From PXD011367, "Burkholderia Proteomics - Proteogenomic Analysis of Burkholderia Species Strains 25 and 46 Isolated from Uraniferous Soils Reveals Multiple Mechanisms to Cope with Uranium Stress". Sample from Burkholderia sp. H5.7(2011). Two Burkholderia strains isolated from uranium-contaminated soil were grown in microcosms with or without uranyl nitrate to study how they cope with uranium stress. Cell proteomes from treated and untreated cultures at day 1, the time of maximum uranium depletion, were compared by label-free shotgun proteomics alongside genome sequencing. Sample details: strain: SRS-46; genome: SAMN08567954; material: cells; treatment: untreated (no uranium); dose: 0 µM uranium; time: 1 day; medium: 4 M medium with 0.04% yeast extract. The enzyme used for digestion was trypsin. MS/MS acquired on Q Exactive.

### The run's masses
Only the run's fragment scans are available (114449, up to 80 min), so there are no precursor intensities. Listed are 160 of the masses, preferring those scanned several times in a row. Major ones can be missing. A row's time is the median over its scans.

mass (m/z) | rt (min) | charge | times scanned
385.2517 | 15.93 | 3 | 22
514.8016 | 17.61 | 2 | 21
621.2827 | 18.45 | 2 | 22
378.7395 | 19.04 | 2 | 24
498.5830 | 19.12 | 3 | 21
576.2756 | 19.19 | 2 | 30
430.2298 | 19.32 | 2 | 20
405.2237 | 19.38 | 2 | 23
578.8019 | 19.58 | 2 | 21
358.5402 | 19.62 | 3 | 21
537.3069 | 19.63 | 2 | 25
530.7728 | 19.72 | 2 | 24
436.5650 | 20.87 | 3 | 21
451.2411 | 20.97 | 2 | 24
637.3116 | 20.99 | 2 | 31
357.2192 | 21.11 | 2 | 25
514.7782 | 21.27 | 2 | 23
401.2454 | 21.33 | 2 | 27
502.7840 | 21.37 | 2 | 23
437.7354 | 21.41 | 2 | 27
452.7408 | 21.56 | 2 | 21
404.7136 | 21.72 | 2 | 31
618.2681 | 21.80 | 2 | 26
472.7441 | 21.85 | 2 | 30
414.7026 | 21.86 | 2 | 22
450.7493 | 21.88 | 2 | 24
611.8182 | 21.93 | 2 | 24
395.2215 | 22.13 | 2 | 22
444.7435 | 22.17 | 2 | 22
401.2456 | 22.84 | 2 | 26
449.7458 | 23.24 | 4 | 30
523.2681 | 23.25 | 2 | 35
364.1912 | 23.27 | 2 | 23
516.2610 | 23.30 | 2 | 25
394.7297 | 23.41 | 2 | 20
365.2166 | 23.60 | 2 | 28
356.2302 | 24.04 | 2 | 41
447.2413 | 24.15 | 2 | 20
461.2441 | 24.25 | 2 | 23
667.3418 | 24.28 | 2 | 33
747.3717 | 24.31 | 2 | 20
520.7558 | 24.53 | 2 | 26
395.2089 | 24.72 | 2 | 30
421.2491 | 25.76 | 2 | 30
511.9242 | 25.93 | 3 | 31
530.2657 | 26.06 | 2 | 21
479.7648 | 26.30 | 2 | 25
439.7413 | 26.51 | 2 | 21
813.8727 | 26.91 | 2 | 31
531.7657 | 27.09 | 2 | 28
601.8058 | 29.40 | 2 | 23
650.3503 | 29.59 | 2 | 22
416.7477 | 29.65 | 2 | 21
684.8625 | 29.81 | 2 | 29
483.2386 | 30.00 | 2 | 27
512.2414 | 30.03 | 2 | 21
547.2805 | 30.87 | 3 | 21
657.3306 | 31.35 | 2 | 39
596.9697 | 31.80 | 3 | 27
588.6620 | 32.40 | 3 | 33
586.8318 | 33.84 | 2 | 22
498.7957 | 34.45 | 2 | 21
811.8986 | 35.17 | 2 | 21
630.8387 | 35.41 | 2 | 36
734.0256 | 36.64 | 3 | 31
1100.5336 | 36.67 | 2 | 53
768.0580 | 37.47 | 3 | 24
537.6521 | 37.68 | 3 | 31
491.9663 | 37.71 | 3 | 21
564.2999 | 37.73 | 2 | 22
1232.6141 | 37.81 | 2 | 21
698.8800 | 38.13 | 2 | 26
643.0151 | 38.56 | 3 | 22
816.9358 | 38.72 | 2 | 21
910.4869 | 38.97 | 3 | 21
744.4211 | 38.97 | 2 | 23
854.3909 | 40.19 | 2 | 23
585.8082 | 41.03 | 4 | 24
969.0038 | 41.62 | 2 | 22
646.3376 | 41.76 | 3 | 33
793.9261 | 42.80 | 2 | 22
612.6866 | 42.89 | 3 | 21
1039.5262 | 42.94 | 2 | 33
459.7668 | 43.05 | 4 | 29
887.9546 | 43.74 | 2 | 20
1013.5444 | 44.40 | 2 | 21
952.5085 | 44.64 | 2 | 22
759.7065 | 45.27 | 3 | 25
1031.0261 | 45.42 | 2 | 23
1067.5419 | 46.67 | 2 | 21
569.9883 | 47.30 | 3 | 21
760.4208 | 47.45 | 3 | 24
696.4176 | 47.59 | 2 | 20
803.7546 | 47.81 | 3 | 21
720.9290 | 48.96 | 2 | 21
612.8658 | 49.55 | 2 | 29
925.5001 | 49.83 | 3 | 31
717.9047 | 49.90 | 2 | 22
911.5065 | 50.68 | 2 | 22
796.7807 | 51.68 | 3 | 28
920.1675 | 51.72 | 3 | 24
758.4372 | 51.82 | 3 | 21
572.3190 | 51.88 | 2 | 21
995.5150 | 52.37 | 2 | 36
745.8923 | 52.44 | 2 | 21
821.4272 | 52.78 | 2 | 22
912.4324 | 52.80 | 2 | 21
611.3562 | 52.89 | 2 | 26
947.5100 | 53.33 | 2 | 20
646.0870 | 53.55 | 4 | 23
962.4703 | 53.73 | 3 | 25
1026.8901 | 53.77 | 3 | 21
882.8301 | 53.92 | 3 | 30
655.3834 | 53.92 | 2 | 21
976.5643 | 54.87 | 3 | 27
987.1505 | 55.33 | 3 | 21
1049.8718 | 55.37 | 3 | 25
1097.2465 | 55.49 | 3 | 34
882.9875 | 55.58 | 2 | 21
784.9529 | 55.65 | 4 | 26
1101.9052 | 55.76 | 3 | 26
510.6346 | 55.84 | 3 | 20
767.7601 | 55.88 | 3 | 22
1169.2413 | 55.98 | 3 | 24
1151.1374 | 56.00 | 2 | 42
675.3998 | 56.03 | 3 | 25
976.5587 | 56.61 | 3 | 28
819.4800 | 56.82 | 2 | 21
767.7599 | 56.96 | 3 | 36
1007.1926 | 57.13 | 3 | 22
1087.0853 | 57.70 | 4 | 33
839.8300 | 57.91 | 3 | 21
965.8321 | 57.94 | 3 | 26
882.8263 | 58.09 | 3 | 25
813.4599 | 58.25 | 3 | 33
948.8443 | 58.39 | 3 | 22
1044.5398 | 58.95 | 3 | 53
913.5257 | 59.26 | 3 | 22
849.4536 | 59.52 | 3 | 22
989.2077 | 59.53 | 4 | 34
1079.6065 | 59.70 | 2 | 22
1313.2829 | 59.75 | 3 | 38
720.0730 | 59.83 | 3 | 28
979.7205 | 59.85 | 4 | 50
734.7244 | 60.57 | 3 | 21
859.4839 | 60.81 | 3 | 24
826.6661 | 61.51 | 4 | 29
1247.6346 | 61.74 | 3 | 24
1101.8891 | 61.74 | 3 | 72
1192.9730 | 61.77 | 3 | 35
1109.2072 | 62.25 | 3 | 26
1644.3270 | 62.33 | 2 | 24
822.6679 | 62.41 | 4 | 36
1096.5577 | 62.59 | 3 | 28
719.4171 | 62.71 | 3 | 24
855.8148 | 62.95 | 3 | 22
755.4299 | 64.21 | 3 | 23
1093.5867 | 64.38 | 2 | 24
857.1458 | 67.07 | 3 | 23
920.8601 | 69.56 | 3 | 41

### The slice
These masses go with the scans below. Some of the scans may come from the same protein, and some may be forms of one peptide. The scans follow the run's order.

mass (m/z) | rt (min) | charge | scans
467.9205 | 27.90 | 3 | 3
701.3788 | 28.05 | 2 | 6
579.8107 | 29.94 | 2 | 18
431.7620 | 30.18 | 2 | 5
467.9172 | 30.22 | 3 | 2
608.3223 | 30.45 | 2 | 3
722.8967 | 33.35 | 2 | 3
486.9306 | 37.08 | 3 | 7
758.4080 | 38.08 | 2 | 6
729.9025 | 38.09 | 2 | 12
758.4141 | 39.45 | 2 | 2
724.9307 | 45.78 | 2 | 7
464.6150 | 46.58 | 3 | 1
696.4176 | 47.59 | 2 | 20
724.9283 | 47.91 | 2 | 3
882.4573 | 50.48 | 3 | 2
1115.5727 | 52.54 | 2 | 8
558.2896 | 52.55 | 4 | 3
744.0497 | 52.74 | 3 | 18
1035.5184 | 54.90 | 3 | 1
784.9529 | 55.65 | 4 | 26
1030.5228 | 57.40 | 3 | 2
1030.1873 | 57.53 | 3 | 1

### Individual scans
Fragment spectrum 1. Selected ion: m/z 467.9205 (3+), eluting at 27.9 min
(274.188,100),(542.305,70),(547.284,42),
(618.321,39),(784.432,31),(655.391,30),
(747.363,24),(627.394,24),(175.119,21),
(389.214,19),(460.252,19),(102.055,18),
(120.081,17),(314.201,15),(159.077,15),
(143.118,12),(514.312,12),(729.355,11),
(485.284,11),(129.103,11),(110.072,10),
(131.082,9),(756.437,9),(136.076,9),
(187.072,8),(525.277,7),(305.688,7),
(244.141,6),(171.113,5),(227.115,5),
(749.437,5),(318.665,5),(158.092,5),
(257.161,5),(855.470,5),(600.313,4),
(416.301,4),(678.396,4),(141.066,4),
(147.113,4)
Sequence: SRIQGLEASADVR (99%)
Annotated peaks: 102.06 is immonium E, 131.08 is int AS-CO, 141.07 is int AS-H2O, 143.12 is int GL-CO, 158.09 is y1-NH3, 159.08 is int AS, 171.11 is int GL, 175.12 is y1, 187.07 is int AD, 227.12 is b2-NH3, 244.14 is b2, 257.16 is y2-NH3, 274.19 is y2, 389.21 is y3, 460.25 is y4, 485.28 is b4, 514.31 is a5, 525.28 is b5-NH3, 542.31 is b5, 547.28 is y5, 600.31 is y6-H2O, 618.32 is y6, 627.39 is a6, 655.39 is b6, 729.36 is y7-H2O, 747.36 is y7, 756.44 is a7, 784.43 is b7, 855.47 is b8

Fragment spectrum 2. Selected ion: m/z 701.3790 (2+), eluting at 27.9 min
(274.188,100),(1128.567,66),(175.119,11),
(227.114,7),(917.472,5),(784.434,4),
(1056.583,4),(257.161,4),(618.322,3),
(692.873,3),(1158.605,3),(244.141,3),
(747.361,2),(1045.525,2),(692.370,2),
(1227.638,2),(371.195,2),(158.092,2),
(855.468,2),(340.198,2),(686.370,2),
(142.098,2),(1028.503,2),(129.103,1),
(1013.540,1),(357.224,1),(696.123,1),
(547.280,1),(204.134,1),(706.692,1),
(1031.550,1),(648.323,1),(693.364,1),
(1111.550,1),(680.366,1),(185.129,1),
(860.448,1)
The same neutral mass as scan 1, at another charge and at about the same time. The peaks in common include scan 1's b2, b7, b8, y1, y2, y5, y6 and y7.
Sequence: SRIQGLEASADVR (99%)
Annotated peaks: 158.09 is y1-NH3, 175.12 is y1, 227.11 is b2-NH3, 244.14 is b2, 257.16 is y2-NH3, 274.19 is y2, 340.20 is b3-NH3, 357.22 is b3, 371.20 is int GLEA, 547.28 is y5, 618.32 is y6, 692.37 is prec-H2O++, 692.87 is prec-H2O++ isotope, 747.36 is y7, 784.43 is b7, 855.47 is b8, 860.45 is y8, 917.47 is y9, 1013.54 is b10, 1028.50 is y10-NH3, 1045.53 is y10, 1111.55 is b11-NH3, 1128.57 is b11, 1158.61 is y11, 1227.64 is b12

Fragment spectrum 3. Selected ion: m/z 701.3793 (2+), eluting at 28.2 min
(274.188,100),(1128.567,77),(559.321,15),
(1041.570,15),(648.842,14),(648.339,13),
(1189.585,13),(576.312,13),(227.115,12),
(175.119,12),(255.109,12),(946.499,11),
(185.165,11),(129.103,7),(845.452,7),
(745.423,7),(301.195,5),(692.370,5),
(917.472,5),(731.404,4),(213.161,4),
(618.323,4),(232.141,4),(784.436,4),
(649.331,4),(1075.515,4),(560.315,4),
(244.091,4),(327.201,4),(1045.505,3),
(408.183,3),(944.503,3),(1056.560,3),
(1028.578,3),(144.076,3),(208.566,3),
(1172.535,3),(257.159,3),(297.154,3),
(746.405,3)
The same precursor as scan 2 and at about the same time. The peaks in common include scan 2's b7, b11, y1, y2, y6 and y9.
Sequence: SRIQGLEASADVR (90%)
Annotated peaks: 175.12 is y1, 227.12 is b2-NH3, 257.16 is y2-NH3, 274.19 is y2, 618.32 is y6, 692.37 is prec-H2O++, 784.44 is b7, 917.47 is y9, 1128.57 is b11

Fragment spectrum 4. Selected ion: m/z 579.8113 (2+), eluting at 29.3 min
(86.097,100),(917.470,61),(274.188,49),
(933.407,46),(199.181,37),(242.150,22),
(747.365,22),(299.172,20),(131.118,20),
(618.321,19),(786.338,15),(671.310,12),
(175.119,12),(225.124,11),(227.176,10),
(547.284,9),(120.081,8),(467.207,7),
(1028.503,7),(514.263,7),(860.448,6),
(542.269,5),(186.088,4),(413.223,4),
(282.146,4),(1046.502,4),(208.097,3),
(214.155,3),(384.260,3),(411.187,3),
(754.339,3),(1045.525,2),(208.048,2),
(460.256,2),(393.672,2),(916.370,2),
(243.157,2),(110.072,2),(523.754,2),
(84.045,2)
Relative to scan 1, this peptide measures about 243.13 Da lighter. Recurring here: scan 1's y1, y2, y4, y5, y6 and y7. Shifted by that mass: scan 1's b4 to 242.15 (b2 here), b5 to 299.17 (b3 here).
Sequence: IQGLEASADVR (99%)
Annotated peaks: 84.05 is immonium E-H2O, 86.10 is immonium L/I, 175.12 is y1, 186.09 is int QG, 214.16 is a2, 225.12 is b2-NH3, 242.15 is b2, 274.19 is y2, 282.15 is b3-NH3, 299.17 is b3, 460.26 is y4, 514.26 is y10-H2O++, 547.28 is y5, 618.32 is y6, 747.37 is y7, 860.45 is y8, 917.47 is y9, 1028.50 is y10-NH3, 1045.53 is y10

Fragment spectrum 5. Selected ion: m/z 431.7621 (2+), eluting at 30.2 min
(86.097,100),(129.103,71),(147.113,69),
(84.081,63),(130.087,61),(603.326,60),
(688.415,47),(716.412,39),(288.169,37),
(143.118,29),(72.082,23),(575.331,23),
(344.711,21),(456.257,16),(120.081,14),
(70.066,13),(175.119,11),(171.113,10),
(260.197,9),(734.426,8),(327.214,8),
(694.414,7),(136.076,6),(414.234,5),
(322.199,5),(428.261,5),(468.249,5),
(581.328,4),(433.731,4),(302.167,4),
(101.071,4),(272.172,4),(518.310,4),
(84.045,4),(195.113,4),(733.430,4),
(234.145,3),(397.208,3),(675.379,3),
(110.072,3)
Sequence: GLREFLK (98%)
Annotated peaks: 84.05 is immonium E-H2O, 84.08 is immonium K-NH3, 86.10 is immonium L/I, 120.08 is immonium F, 129.10 is y1-H2O, 130.09 is y1-NH3, 143.12 is a2, 147.11 is y1, 171.11 is b2, 260.20 is y2, 302.17 is b5++, 327.21 is b3, 428.26 is a4, 456.26 is b4, 575.33 is a5, 603.33 is b5, 675.38 is y5-NH3, 688.42 is a6, 716.41 is b6

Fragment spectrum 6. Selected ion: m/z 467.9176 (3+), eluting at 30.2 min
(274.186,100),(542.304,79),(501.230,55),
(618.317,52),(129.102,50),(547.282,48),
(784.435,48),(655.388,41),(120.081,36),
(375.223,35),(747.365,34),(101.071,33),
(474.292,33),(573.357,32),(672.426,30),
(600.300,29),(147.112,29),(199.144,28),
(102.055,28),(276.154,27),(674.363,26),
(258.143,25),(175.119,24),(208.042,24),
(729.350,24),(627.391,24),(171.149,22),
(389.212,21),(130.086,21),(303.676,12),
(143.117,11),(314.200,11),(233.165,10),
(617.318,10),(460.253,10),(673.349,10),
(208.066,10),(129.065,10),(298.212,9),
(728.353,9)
Same precursor as scan 1, but 2 min later. The peaks in common include that scan's b7, y1, y2, y3, y4, y5, y6 and y7.
Sequence: SRIQGLEASADVR (99%)
Annotated peaks: 101.07 is immonium Q, 102.06 is immonium E, 175.12 is y1, 274.19 is y2, 389.21 is y3, 460.25 is y4, 542.30 is b5, 547.28 is y5, 600.30 is y6-H2O, 618.32 is y6, 627.39 is a6, 655.39 is b6, 729.35 is y7-H2O, 747.37 is y7, 784.44 is b7
Likely interfering peptide: DKAADVQVVVVEK (3+), giving 147.11 is y1, 276.15 is y2, 375.22 is y3, 474.29 is y4, 501.23 is b5, 573.36 is y5, 672.43 is y6, 728.35 is b7

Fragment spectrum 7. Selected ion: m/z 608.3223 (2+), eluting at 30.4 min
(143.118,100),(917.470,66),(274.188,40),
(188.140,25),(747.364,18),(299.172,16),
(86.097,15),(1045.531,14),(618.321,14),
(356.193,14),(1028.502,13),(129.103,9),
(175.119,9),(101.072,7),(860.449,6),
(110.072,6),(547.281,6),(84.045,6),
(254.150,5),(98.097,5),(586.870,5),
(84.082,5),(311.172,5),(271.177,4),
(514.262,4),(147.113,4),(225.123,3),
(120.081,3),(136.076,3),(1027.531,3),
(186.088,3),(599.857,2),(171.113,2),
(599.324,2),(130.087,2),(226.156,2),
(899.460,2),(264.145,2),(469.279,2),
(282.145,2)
Compared with scan 4, this peptide measures about 57.02 Da heavier. Recurring here: that scan's y1, y2, y5, y6, y7, y8, y9 and y10. Moved by the same mass: that scan's b2 to 299.17, b3 to 356.19.
Sequence: (cam)-IQGLEASADVR (80%)
Annotated peaks: 84.05 is immonium E-H2O, 86.10 is immonium L/I, 101.07 is immonium Q, 143.12 is a1, 171.11 is b1, 175.12 is y1, 186.09 is int QG, 271.18 is a2, 274.19 is y2, 282.15 is b2-NH3, 299.17 is b2, 356.19 is b3, 469.28 is b4, 514.26 is y10-H2O++, 547.28 is y5, 618.32 is y6, 747.36 is y7, 860.45 is y8, 899.46 is y9-H2O, 917.47 is y9, 1028.50 is y10-NH3, 1045.53 is y10

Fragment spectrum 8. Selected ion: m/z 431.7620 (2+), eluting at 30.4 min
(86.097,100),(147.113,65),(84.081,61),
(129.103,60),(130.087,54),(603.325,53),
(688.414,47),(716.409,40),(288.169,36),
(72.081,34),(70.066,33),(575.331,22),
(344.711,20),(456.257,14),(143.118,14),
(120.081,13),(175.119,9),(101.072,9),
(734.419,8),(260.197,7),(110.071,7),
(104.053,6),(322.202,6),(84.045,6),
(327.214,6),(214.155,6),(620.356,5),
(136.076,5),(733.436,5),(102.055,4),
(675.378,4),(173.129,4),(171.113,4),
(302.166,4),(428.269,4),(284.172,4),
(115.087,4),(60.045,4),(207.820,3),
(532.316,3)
The same precursor as scan 5 and at about the same time. Shared peaks include that scan's b2, b3, b4, b5, b5++, b6, y1 and y2.
Sequence: GLREFLK (98%)
Annotated peaks: 84.05 is immonium E-H2O, 84.08 is immonium K-NH3, 86.10 is immonium L/I, 102.06 is immonium E, 120.08 is immonium F, 129.10 is y1-H2O, 130.09 is y1-NH3, 143.12 is a2, 147.11 is y1, 171.11 is b2, 260.20 is y2, 302.17 is b5++, 327.21 is b3, 456.26 is b4, 575.33 is a5, 603.33 is b5, 675.38 is y5-NH3, 688.41 is a6, 716.41 is b6

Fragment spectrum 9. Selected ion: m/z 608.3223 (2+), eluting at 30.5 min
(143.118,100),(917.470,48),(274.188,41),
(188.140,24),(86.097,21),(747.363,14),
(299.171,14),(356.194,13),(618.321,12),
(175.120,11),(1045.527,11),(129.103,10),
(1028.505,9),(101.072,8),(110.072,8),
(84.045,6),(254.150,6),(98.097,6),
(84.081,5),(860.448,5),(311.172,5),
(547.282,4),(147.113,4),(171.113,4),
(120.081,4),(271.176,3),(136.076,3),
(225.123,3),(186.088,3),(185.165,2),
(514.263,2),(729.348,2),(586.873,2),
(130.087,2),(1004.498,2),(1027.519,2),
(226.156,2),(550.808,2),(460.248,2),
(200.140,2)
Relative to scan 4, this peptide measures about 57.02 Da heavier. The peaks in common include scan 4's y2, y4, y5, y6, y7, y8, y9 and y10. Shifted by that mass: scan 4's b2 to 299.17, b3 to 356.19.
Sequence: (cam)-IQGLEASADVR (90%)
Annotated peaks: 84.05 is immonium E-H2O, 86.10 is immonium L/I, 101.07 is immonium Q, 143.12 is a1, 171.11 is b1, 175.12 is y1, 186.09 is int QG, 271.18 is a2, 274.19 is y2, 299.17 is b2, 356.19 is b3, 460.25 is y4, 514.26 is y10-H2O++, 547.28 is y5, 618.32 is y6, 729.35 is y7-H2O, 747.36 is y7, 860.45 is y8, 917.47 is y9, 1027.52 is y10-H2O, 1028.51 is y10-NH3, 1045.53 is y10

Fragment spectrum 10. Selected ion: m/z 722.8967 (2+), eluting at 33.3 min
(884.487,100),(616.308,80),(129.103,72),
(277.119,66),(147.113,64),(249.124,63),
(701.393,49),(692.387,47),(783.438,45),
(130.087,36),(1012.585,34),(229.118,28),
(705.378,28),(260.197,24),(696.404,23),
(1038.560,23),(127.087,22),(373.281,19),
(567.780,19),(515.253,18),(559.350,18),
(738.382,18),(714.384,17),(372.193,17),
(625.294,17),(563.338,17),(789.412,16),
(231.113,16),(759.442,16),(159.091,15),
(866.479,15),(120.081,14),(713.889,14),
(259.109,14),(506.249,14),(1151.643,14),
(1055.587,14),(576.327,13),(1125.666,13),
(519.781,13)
Sequence: EFLK(carb)TSHADLIK (90%)
Annotated peaks: 120.08 is immonium F, 129.10 is y1-H2O, 130.09 is y1-NH3, 147.11 is y1, 229.12 is int DL, 249.12 is a2, 259.11 is b2-H2O, 260.20 is y2, 277.12 is b2, 372.19 is b3-H2O, 373.28 is y3, 519.78 is y9-NH3++, 559.35 is y5, 576.33 is y10-NH3++, 696.40 is y6, 713.89 is prec-H2O++, 714.38 is prec-NH3++, 783.44 is y7, 866.48 is y8-H2O, 884.49 is y8, 1038.56 is y9-NH3, 1055.59 is y9, 1151.64 is y10-NH3

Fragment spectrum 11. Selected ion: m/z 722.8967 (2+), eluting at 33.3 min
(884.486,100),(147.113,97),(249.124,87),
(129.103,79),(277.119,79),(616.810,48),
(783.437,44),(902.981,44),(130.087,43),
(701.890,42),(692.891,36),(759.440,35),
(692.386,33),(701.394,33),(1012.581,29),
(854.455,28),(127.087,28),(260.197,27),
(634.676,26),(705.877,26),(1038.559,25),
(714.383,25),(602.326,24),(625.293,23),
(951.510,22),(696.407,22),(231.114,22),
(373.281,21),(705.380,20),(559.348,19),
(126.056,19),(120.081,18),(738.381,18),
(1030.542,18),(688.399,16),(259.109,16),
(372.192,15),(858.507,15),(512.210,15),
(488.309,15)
The same precursor as scan 10 and at about the same time. Shared peaks include scan 10's b2, y1, y2, y3, y5, y6, y7 and y8.
Sequence: EFLK(carb)TSHADLIK (85%)
Annotated peaks: 120.08 is immonium F, 129.10 is y1-H2O, 130.09 is y1-NH3, 147.11 is y1, 249.12 is a2, 259.11 is b2-H2O, 260.20 is y2, 277.12 is b2, 372.19 is b3-H2O, 373.28 is y3, 488.31 is y4, 559.35 is y5, 696.41 is y6, 714.38 is prec-NH3++, 783.44 is y7, 884.49 is y8, 1038.56 is y9-NH3

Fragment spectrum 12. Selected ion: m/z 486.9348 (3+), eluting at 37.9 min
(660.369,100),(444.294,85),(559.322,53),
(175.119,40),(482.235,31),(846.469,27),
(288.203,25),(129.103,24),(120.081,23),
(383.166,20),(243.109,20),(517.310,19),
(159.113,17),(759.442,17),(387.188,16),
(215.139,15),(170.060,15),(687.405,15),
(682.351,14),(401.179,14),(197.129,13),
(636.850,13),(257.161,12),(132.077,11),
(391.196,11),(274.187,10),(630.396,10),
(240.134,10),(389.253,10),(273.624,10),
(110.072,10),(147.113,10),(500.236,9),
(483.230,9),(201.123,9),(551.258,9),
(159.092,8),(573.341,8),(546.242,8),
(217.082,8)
Sequence: NQGTVISVTDGIVR (99%)
Annotated peaks: 175.12 is y1, 201.12 is int TV, 217.08 is int TD, 243.11 is b2, 257.16 is y2-NH3, 274.19 is y2, 383.17 is b4-H2O, 387.19 is int TDGI, 401.18 is b4, 444.29 is y4, 482.24 is b5-H2O, 559.32 is y5, 660.37 is y6, 682.35 is b7-H2O, 759.44 is y7, 846.47 is y8

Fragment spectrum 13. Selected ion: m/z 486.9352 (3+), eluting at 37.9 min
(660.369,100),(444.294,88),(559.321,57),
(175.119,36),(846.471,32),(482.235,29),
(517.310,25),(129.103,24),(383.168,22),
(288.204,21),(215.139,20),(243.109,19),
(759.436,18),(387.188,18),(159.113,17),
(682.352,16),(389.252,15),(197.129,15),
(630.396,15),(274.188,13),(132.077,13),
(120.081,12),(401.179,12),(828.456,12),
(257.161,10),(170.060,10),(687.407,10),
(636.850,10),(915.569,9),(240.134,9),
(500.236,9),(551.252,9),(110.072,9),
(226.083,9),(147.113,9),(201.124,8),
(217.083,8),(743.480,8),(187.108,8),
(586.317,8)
Same precursor as scan 12 and at about the same time. Recurring here: scan 12's b4, y1, y2, y4, y5, y6, y7 and y8.
Sequence: NQGTVISVTDGIVR (99%)
Annotated peaks: 159.11 is int SV-CO, 175.12 is y1, 187.11 is int SV, 201.12 is int TV, 217.08 is int TD, 226.08 is b2-NH3, 243.11 is b2, 257.16 is y2-NH3, 274.19 is y2, 383.17 is b4-H2O, 387.19 is int TDGI, 401.18 is b4, 444.29 is y4, 482.24 is b5-H2O, 559.32 is y5, 660.37 is y6, 682.35 is b7-H2O, 759.44 is y7, 828.46 is y8-H2O, 846.47 is y8

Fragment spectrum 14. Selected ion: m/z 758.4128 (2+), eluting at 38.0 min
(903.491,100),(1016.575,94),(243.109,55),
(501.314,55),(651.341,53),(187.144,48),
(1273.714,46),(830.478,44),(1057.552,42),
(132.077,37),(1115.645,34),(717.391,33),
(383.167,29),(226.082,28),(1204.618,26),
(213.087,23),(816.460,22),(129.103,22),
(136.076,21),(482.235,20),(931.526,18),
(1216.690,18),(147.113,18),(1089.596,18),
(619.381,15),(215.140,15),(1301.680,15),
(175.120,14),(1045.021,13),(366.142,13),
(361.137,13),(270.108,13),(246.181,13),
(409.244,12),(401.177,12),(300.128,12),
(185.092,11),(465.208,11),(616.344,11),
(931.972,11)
Sequence: not identified

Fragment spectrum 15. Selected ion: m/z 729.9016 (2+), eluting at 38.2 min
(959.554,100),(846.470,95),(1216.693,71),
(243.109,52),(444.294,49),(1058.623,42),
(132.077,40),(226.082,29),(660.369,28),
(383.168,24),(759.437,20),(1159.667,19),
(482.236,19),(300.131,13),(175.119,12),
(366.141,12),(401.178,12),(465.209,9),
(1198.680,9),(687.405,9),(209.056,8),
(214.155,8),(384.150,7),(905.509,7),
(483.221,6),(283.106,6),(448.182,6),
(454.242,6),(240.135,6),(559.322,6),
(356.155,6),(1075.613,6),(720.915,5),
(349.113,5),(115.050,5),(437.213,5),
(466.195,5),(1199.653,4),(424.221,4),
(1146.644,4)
Same neutral mass as scan 13, in a different charge state and at about the same time. The peaks in common include scan 13's b2, b4, y1, y4, y5, y6, y7 and y8.
Sequence: NQGTVISVTDGIVR (99%)
Annotated peaks: 175.12 is y1, 226.08 is b2-NH3, 243.11 is b2, 283.11 is b3-NH3, 300.13 is b3, 383.17 is b4-H2O, 384.15 is b4-NH3, 401.18 is b4, 444.29 is y4, 482.24 is b5-H2O, 483.22 is b5-NH3, 559.32 is y5, 660.37 is y6, 759.44 is y7, 846.47 is y8, 959.55 is y9, 1058.62 is y10, 1159.67 is y11, 1198.68 is y12-H2O, 1216.69 is y12

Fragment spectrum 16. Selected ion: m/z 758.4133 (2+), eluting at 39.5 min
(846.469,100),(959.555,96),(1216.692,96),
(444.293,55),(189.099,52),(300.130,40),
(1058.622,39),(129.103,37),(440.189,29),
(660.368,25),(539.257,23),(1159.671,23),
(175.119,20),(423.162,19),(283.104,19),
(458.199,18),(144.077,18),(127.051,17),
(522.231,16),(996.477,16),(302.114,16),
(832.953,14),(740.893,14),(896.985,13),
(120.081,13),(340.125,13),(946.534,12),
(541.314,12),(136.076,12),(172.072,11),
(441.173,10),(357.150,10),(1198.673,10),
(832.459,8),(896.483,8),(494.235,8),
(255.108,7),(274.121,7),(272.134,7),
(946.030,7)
Compared with scan 15, this peptide measures about 57.02 Da heavier. Shared peaks include that scan's y1, y4, y6, y8, y9, y10, y11 and y12. Shifted by that mass: that scan's b2 to 300.13, b3 to 357.15, b4 to 458.20.
Sequence: (cam)-NQGTVISVTDGIVR (70%)
Annotated peaks: 144.08 is a1, 172.07 is b1, 175.12 is y1, 272.13 is a2, 283.10 is b2-NH3, 300.13 is b2, 340.13 is b3-NH3, 357.15 is b3, 440.19 is b4-H2O, 441.17 is b4-NH3, 444.29 is y4, 458.20 is b4, 539.26 is b5-H2O, 541.31 is y5-H2O, 660.37 is y6, 846.47 is y8, 959.56 is y9, 1058.62 is y10, 1159.67 is y11, 1198.67 is y12-H2O, 1216.69 is y12

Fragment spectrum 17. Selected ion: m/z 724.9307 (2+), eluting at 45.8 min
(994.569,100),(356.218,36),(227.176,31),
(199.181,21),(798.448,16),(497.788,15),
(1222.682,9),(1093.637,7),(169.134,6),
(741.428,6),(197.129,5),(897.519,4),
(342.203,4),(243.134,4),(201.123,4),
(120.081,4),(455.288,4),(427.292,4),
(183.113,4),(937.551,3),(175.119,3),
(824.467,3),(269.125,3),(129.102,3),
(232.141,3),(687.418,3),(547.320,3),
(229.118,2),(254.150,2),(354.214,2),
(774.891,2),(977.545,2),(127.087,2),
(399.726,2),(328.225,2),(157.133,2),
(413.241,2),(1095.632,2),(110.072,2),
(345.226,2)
Sequence: ILEVPVGPE(cam)LIGR (70%)
Annotated peaks: 169.13 is int VP-CO, 175.12 is y1, 197.13 is int VP, 199.18 is a2, 201.12 is int EV-CO, 227.18 is b2, 229.12 is int EV, 232.14 is y2, 243.13 is int LE, 254.15 is int PVG, 328.23 is a3, 342.20 is int LEV, 345.23 is y3, 356.22 is b3, 399.73 is y7++, 413.24 is int E(cam)LI, 427.29 is a4, 455.29 is b4, 497.79 is y9++, 547.32 is y10++, 741.43 is y6, 798.45 is y7, 897.52 is y8, 977.55 is y9-NH3, 994.57 is y9, 1093.64 is y10, 1222.68 is y11

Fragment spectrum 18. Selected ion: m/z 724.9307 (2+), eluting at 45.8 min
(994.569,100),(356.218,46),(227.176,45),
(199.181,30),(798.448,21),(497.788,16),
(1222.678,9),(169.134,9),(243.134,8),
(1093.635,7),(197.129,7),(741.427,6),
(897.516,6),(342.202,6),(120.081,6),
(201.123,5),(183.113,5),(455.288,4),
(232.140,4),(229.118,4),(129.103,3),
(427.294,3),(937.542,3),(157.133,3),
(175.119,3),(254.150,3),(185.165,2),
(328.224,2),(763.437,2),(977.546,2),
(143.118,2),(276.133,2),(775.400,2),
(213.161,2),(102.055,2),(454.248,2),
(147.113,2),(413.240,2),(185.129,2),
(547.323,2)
Sequence: ILEVPVGPE(cam)LIGR (70%)
Annotated peaks: 102.06 is immonium E, 169.13 is int VP-CO, 175.12 is y1, 197.13 is int VP, 199.18 is a2, 201.12 is int EV-CO, 227.18 is b2, 229.12 is int EV, 232.14 is y2, 243.13 is int LE, 254.15 is int PVG, 328.22 is a3, 342.20 is int LEV, 356.22 is b3, 413.24 is int E(cam)LI, 427.29 is a4, 455.29 is b4, 497.79 is y9++, 547.32 is y10++, 741.43 is y6, 798.45 is y7, 897.52 is y8, 977.55 is y9-NH3, 994.57 is y9, 1093.64 is y10, 1222.68 is y11

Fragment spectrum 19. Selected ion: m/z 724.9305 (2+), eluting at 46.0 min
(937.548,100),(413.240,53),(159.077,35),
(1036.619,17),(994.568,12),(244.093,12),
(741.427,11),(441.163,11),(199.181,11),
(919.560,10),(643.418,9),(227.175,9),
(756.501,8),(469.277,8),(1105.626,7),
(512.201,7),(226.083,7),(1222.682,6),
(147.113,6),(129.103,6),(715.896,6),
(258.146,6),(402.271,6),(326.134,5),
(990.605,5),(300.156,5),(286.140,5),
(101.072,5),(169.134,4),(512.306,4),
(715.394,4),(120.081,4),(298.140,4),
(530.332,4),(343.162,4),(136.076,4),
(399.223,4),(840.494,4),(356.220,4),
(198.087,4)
Sequence: ILE(cam)VPVGPELIGR (40%)
Annotated peaks: 199.18 is a2, 227.18 is b2, 258.15 is int E(cam)V-CO, 286.14 is int E(cam)V, 300.16 is int LE(cam), 356.22 is int ELI, 399.22 is int LE(cam)V, 413.24 is b3, 469.28 is y9++, 512.31 is b4, 741.43 is y7, 840.49 is y8, 937.55 is y9, 1036.62 is y10, 1222.68 is y11

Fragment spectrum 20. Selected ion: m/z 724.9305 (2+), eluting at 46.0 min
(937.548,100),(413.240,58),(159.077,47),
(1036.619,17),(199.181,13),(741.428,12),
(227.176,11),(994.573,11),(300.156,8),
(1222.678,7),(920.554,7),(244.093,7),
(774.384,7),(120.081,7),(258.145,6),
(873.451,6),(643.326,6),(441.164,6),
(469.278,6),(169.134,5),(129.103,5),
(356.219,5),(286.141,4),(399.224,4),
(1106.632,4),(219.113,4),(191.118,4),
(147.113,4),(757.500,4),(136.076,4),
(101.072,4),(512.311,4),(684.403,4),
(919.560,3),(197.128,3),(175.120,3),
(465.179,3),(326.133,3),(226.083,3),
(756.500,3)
Sequence: ILE(cam)VPVGPELIGR (90%)
Annotated peaks: 169.13 is int VP-CO, 175.12 is y1, 197.13 is int VP, 199.18 is a2, 227.18 is b2, 258.15 is int E(cam)V-CO, 286.14 is int E(cam)V, 300.16 is int LE(cam), 356.22 is int ELI, 399.22 is int LE(cam)V, 413.24 is b3, 469.28 is y9++, 512.31 is b4, 684.40 is y6, 741.43 is y7, 937.55 is y9, 1036.62 is y10, 1222.68 is y11

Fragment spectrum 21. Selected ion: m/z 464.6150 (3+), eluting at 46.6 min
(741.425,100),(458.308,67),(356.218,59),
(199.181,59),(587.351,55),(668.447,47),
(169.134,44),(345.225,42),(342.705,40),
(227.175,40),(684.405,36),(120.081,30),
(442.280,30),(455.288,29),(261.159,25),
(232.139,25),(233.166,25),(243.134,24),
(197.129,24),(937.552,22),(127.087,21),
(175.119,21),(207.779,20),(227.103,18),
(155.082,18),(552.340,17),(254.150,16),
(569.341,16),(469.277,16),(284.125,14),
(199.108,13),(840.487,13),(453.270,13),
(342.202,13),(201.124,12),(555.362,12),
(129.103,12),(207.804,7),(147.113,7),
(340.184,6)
Against scan 20, the neutral mass is about 57.02 Da lighter. Shared peaks include that scan's b2, y1, y6, y7, y9 and y9++. Moved by the same mass: scan 20's b3 to 356.22, b4 to 455.29.
Sequence: ILEVPVGPELIGR (99%)
Annotated peaks: 127.09 is int GP-CO, 155.08 is int GP, 169.13 is int VP-CO, 175.12 is y1, 197.13 is int VP, 199.11 is int PE-CO, 199.18 is a2, 227.10 is int PE, 227.18 is b2, 232.14 is y2, 243.13 is int LE, 254.15 is int PVG, 284.13 is int GPE, 340.18 is int PEL, 342.20 is int LEV, 342.71 is y6++, 345.23 is y3, 356.22 is b3, 453.27 is int PELI, 455.29 is b4, 458.31 is y4, 469.28 is y9++, 552.34 is b5, 569.34 is y5-H2O, 587.35 is y5, 684.41 is y6, 741.43 is y7, 840.49 is y8, 937.55 is y9

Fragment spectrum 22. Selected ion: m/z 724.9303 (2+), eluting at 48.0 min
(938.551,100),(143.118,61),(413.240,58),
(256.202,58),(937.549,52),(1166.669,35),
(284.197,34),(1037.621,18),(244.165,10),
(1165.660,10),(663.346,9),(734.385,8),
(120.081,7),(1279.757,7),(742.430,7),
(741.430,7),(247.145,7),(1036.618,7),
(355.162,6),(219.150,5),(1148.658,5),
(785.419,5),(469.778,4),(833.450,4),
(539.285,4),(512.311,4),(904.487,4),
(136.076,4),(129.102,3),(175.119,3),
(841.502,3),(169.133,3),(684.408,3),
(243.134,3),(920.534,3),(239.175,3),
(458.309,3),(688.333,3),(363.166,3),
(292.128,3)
The same precursor as scan 20, but 2 min later. A modification may sit on another residue here, which would move the fragments between the two sites. Shared peaks include that scan's b3, b4, y1, y6, y7, y9 and y10.
Sequence: (cam)-ILEVPVGPELIGR (70%)
Annotated peaks: 143.12 is a1, 175.12 is y1, 243.13 is int LE, 256.20 is a2, 284.20 is b2, 413.24 is b3, 458.31 is y4, 512.31 is b4, 684.41 is y6, 741.43 is y7, 937.55 is y9, 1036.62 is y10, 1165.66 is y11

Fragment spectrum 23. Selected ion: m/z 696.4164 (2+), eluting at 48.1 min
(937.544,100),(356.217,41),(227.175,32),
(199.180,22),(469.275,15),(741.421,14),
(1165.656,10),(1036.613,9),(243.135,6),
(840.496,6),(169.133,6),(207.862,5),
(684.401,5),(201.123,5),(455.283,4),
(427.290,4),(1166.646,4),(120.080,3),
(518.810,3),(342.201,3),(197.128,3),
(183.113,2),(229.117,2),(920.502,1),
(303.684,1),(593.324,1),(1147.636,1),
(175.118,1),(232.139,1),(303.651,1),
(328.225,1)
Same neutral mass as scan 21, at another charge, but 2 min later. Shared peaks include scan 21's b4, y1, y2, y6, y7, y8, y9 and y9++.
Sequence: ILEVPVGPELIGR (99%)
Annotated peaks: 169.13 is int VP-CO, 175.12 is y1, 197.13 is int VP, 199.18 is a2, 201.12 is int EV-CO, 227.18 is b2, 229.12 is int EV, 232.14 is y2, 243.14 is int LE, 328.23 is a3, 342.20 is int LEV, 356.22 is b3, 427.29 is a4, 455.28 is b4, 469.28 is y9++, 518.81 is y10++, 593.32 is int PVGPEL, 684.40 is y6, 741.42 is y7, 840.50 is y8, 937.54 is y9, 1036.61 is y10, 1147.64 is y11-H2O, 1165.66 is y11

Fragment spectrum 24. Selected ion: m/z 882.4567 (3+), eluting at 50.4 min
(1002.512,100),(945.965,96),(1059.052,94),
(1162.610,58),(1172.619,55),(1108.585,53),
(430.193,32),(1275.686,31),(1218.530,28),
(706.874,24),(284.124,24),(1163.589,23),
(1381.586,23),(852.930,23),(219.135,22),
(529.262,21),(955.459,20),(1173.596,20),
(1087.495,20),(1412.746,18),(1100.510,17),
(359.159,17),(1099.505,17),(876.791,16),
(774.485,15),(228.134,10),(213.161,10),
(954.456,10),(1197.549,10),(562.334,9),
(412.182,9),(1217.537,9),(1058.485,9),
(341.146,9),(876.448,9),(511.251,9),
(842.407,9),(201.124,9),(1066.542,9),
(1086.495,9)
Sequence: DSVGAVILGEYEHISEGDIVKTTGR (99%)
Annotated peaks: 201.12 is int IS, 213.16 is int VI, 228.13 is int VGA, 284.12 is b3-H2O, 341.15 is b4-H2O, 359.16 is b4, 412.18 is b5-H2O, 430.19 is b5, 511.25 is b6-H2O, 529.26 is b6, 562.33 is y5, 706.87 is y13++, 774.49 is y7, 852.93 is y15++, 876.45 is prec-H2O+++, 876.79 is prec-NH3+++, 945.97 is y17++, 1002.51 is y18++, 1059.05 is y19++, 1108.59 is y20++, 1162.61 is y11, 1163.59 is y22-H2O++, 1172.62 is y22++, 1275.69 is y12, 1412.75 is y13

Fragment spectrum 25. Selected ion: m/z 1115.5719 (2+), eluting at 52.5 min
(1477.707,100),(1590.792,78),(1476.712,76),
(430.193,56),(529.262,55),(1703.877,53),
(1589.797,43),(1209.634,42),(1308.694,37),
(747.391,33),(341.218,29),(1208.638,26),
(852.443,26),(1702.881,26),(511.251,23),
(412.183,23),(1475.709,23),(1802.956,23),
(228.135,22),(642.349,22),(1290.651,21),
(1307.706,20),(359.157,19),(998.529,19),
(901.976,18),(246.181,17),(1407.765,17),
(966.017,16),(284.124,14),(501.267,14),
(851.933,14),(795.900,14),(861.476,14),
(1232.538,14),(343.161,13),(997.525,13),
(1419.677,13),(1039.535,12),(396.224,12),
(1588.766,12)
Against scan 24, this peptide measures about 415.22 Da lighter. Shared peaks include that scan's b4, b5 and b6. Moved by the same mass: that scan's y11 to 747.39 (y7 here), y13 to 997.53 (y9 here).
Sequence: DSVGAVILGEYEHISEGDIVK (90%)
Annotated peaks: 228.14 is int VGA, 246.18 is y2, 284.12 is b3-H2O, 341.22 is int GAVI, 359.16 is b4, 412.18 is b5-H2O, 430.19 is b5, 501.27 is a6, 511.25 is b6-H2O, 529.26 is b6, 642.35 is b7, 747.39 is y7, 997.53 is y9, 1475.71 is y13, 1588.77 is y14

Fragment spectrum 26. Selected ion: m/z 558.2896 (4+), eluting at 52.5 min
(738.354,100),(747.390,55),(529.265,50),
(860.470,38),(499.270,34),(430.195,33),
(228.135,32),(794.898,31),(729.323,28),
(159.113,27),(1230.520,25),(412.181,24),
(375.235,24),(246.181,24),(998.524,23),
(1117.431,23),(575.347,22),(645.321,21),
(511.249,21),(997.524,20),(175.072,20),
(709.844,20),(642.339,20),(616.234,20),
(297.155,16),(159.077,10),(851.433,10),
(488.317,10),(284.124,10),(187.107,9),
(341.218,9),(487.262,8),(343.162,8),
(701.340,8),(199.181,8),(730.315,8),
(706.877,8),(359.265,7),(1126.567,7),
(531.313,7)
The same neutral mass as scan 25, in a different charge state and at about the same time. Shared peaks include scan 25's b5, b6, b7, y2, y7 and y9.
Sequence: DSVGAVILGEYEHISEGDIVK (99%)
Annotated peaks: 159.11 is int SV-CO, 175.07 is a2, 187.11 is int SV, 228.14 is int VGA, 246.18 is y2, 284.12 is b3-H2O, 341.22 is int GAVI, 359.27 is y3, 412.18 is b5-H2O, 430.20 is b5, 499.27 is y9++, 511.25 is b6-H2O, 529.27 is b6, 531.31 is y5, 642.34 is b7, 645.32 is y11++, 701.34 is y12-NH3++, 709.84 is y12++, 738.35 is y13++, 747.39 is y7, 794.90 is y14++, 851.43 is y15++, 860.47 is y8, 997.52 is y9, 998.52 is y9 isotope, 1126.57 is y10

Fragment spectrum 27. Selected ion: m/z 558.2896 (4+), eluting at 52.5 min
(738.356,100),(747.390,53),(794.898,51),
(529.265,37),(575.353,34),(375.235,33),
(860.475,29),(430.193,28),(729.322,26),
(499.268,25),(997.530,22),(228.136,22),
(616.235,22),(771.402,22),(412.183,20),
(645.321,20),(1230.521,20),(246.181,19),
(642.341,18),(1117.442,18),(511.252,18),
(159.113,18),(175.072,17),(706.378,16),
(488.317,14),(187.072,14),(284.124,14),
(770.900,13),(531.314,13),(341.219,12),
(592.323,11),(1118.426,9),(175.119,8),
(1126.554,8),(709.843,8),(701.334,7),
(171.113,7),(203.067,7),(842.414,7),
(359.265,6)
Same precursor as scan 26 and at about the same time. Recurring here: that scan's y7, y8, y9, y9++, y11++, y12++, y13++ and y14++.
Sequence: DSVGAVILGEYEHISEGDIVK (99%)
Annotated peaks: 171.11 is int AV, 175.07 is a2, 187.07 is int GE, 203.07 is b2, 228.14 is int VGA, 246.18 is y2, 284.12 is b3-H2O, 341.22 is int GAVI, 359.27 is y3, 412.18 is b5-H2O, 430.19 is b5, 499.27 is y9++, 511.25 is b6-H2O, 529.27 is b6, 531.31 is y5, 642.34 is b7, 645.32 is y11++, 701.33 is y12-NH3++, 709.84 is y12++, 738.36 is y13++, 747.39 is y7, 794.90 is y14++, 860.48 is y8, 997.53 is y9

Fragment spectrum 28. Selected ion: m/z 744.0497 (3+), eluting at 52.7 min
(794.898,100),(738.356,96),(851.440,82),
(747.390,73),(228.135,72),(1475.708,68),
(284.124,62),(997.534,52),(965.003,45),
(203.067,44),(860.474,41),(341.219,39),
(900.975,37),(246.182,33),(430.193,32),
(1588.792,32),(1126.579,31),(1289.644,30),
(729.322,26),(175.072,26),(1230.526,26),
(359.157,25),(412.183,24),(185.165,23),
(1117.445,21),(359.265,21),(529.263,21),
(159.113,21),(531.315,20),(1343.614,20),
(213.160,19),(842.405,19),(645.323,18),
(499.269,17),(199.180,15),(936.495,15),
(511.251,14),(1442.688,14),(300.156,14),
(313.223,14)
Same neutral mass as scan 25, at another charge and at about the same time. The peaks in common include that scan's b4, b5, b6, y2, y7, y9, y13 and y14.
Sequence: DSVGAVILGEYEHISEGDIVK (99%)
Annotated peaks: 175.07 is a2, 185.17 is int VI-CO, 203.07 is b2, 213.16 is int VI, 228.14 is int VGA, 246.18 is y2, 284.12 is b3-H2O, 300.16 is int LGE, 341.22 is int GAVI, 359.16 is b4, 359.27 is y3, 412.18 is b5-H2O, 430.19 is b5, 499.27 is y9++, 511.25 is b6-H2O, 529.26 is b6, 531.32 is y5, 645.32 is y11++, 738.36 is y13++, 747.39 is y7, 794.90 is y14++, 851.44 is y15++, 860.47 is y8, 900.98 is y16++, 936.50 is y17++, 965.00 is y18++, 997.53 is y9, 1126.58 is y10, 1289.64 is y11, 1475.71 is y13, 1588.79 is y14

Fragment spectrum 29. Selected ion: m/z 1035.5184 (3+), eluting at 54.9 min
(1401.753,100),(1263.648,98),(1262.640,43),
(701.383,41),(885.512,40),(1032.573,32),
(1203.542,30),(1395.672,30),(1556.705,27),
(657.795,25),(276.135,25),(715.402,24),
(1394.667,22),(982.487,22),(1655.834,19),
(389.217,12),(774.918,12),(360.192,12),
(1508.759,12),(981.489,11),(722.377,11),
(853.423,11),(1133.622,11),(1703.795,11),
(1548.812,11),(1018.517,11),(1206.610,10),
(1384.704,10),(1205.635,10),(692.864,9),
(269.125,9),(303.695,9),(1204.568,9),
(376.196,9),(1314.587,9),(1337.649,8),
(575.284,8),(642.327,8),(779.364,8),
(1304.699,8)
Sequence: IHGLSDVMQGEM(ox)LEFPGNTFGLALNLER (90%)
Annotated peaks: 269.13 is int PGN, 389.22 is int FGLA, 657.80 is b12++, 692.86 is y13-NH3++, 701.38 is y13++, 715.40 is y6, 722.38 is b7, 774.92 is y14++, 853.42 is b8, 885.51 is y8, 981.49 is b9, 1032.57 is y9, 1133.62 is y10, 1304.70 is y12, 1314.59 is b12, 1384.70 is y13-NH3, 1401.75 is y13, 1548.81 is y14, 1556.71 is b14, 1703.80 is b15

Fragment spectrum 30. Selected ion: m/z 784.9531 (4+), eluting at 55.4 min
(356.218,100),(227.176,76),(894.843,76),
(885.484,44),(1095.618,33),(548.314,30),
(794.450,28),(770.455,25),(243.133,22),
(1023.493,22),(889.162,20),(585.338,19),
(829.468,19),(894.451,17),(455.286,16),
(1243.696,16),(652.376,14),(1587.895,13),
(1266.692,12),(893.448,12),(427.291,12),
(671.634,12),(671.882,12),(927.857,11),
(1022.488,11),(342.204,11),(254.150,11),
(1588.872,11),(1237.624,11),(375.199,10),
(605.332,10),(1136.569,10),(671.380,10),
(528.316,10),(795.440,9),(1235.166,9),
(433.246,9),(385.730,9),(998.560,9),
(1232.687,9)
Compared with scan 21, this peptide measures about 1744.96 Da heavier. Recurring here: that scan's b2, b3 and b4.
Sequence: ILEVPVGPELIGRVVDALGNPIDGKGPVNAK (90%)
Annotated peaks: 227.18 is b2, 243.13 is int LE, 254.15 is int PVG, 342.20 is int LEV, 356.22 is b3, 385.73 is y8++, 427.29 is a4, 455.29 is b4, 528.32 is y5, 548.31 is y11++, 585.34 is y6, 605.33 is y12++, 770.46 is y8, 829.47 is y25+++, 885.48 is y9, 894.84 is y27+++, 927.86 is y28+++, 998.56 is y10, 1095.62 is y11, 1235.17 is y25-NH3++, 1243.70 is y25++, 1266.69 is y13

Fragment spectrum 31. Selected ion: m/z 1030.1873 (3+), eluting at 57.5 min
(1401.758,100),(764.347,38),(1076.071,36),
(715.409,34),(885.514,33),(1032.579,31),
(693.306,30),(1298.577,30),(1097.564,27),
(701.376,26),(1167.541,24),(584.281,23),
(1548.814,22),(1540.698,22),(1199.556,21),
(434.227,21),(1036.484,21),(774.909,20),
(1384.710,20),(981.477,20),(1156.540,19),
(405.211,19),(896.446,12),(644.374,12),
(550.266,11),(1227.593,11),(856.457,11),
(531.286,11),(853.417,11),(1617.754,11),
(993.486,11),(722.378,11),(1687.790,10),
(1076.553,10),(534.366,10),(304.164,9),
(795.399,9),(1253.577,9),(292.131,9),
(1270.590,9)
Relative to scan 29, the neutral mass is about 15.99 Da lighter. Shared peaks include that scan's b9, y6, y8, y9, y13, y13++, y14 and y14++. Moved by the same mass: scan 29's b12 to 1298.58, b14 to 1540.70, b15 to 1687.79.
Sequence: IHGLSDVMQGEMLEFPGNTFGLALNLER (90%)
Annotated peaks: 304.16 is y2, 531.29 is y4, 584.28 is b11++, 644.37 is y5, 701.38 is y13++, 715.41 is y6, 722.38 is b7, 774.91 is y14++, 853.42 is b8, 885.51 is y8, 981.48 is b9, 1032.58 is y9, 1167.54 is b11, 1270.59 is a12, 1298.58 is b12, 1384.71 is y13-NH3, 1401.76 is y13, 1540.70 is b14, 1548.81 is y14, 1687.79 is b15

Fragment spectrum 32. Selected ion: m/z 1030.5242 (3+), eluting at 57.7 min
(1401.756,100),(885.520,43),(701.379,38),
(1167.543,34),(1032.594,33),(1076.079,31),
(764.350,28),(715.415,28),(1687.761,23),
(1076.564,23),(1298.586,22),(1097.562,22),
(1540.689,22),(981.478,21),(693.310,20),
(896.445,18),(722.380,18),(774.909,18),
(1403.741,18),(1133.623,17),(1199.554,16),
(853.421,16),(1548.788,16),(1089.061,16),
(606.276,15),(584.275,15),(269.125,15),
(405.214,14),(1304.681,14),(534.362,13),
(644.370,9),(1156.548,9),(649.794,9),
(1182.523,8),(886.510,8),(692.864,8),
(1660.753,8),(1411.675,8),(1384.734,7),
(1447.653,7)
Sequence: IHGLSDVMQGEMLEFPGNTFGLALNLER at M+1 (99%)
Annotated peaks: 269.13 is int PGN, 584.28 is b11++, 644.37 is y5, 649.79 is b12++, 692.86 is y13-NH3++, 701.38 is y13++, 715.42 is y6, 722.38 is b7, 774.91 is y14++, 853.42 is b8, 885.52 is y8, 981.48 is b9, 1032.59 is y9, 1133.62 is y10, 1167.54 is b11, 1298.59 is b12, 1304.68 is y12, 1384.73 is y13-NH3, 1401.76 is y13, 1411.68 is b13, 1540.69 is b14, 1548.79 is y14, 1687.76 is b15

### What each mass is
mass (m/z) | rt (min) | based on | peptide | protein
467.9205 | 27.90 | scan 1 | SRIQGLEASADVR | atpA
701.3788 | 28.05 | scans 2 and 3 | SRIQGLEASADVR | atpA
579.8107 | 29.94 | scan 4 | IQGLEASADVR | atpA
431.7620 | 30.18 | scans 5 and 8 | GLREFLK | a variant or close relative of atpA
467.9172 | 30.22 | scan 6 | SRIQGLEASADVR | atpA
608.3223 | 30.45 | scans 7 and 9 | (cam)-IQGLEASADVR | atpA
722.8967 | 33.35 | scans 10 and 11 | EFLK(carb)TSHADLIK | a variant or close relative of atpA
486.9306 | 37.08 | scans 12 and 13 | NQGTVISVTDGIVR | atpA
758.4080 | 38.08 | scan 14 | unlabelled | -
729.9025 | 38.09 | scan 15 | NQGTVISVTDGIVR | atpA
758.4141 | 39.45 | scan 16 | (cam)-NQGTVISVTDGIVR (uncertain) | atpA, if the peptide is right
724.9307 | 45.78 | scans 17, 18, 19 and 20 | ILE(cam)VPVGPELIGR | a variant or close relative of atpA
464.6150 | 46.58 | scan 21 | ILEVPVGPELIGR | a variant or close relative of atpA
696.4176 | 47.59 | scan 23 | ILEVPVGPELIGR | a variant or close relative of atpA
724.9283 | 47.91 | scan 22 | (cam)-ILEVPVGPELIGR (uncertain) | a variant or close relative of atpA, if the peptide is right
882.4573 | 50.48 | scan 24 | DSVGAVILGEYEHISEGDIVKTTGR | atpA
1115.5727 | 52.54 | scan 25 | DSVGAVILGEYEHISEGDIVK | atpA
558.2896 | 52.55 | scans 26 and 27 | DSVGAVILGEYEHISEGDIVK | atpA
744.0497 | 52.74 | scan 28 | DSVGAVILGEYEHISEGDIVK | atpA
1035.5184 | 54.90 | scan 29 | IHGLSDVMQGEM(ox)LEFPGNTFGLALNLER | atpA
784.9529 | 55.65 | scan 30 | ILEVPVGPELIGRVVDALGNPIDGKGPVNAK | a variant or close relative of atpA
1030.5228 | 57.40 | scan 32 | IHGLSDVMQGEMLEFPGNTFGLALNLER at M+1 | atpA
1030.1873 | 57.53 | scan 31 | IHGLSDVMQGEMLEFPGNTFGLALNLER | atpA

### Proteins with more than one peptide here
- Scans 1, 2, 3, 4, 5, 6, 8, 9, 10, 11, 12, 13, 15, 20, 21, 23, 24, 25, 26, 27, 28, 29, 30, 31 and 32: 10 peptides of ATP synthase subunit alpha (atpA, A0AA88ZC54, Burkholderia cepacia) or of its close relatives. Scans 7, 16, 17, 18, 19 and 22 may belong here too.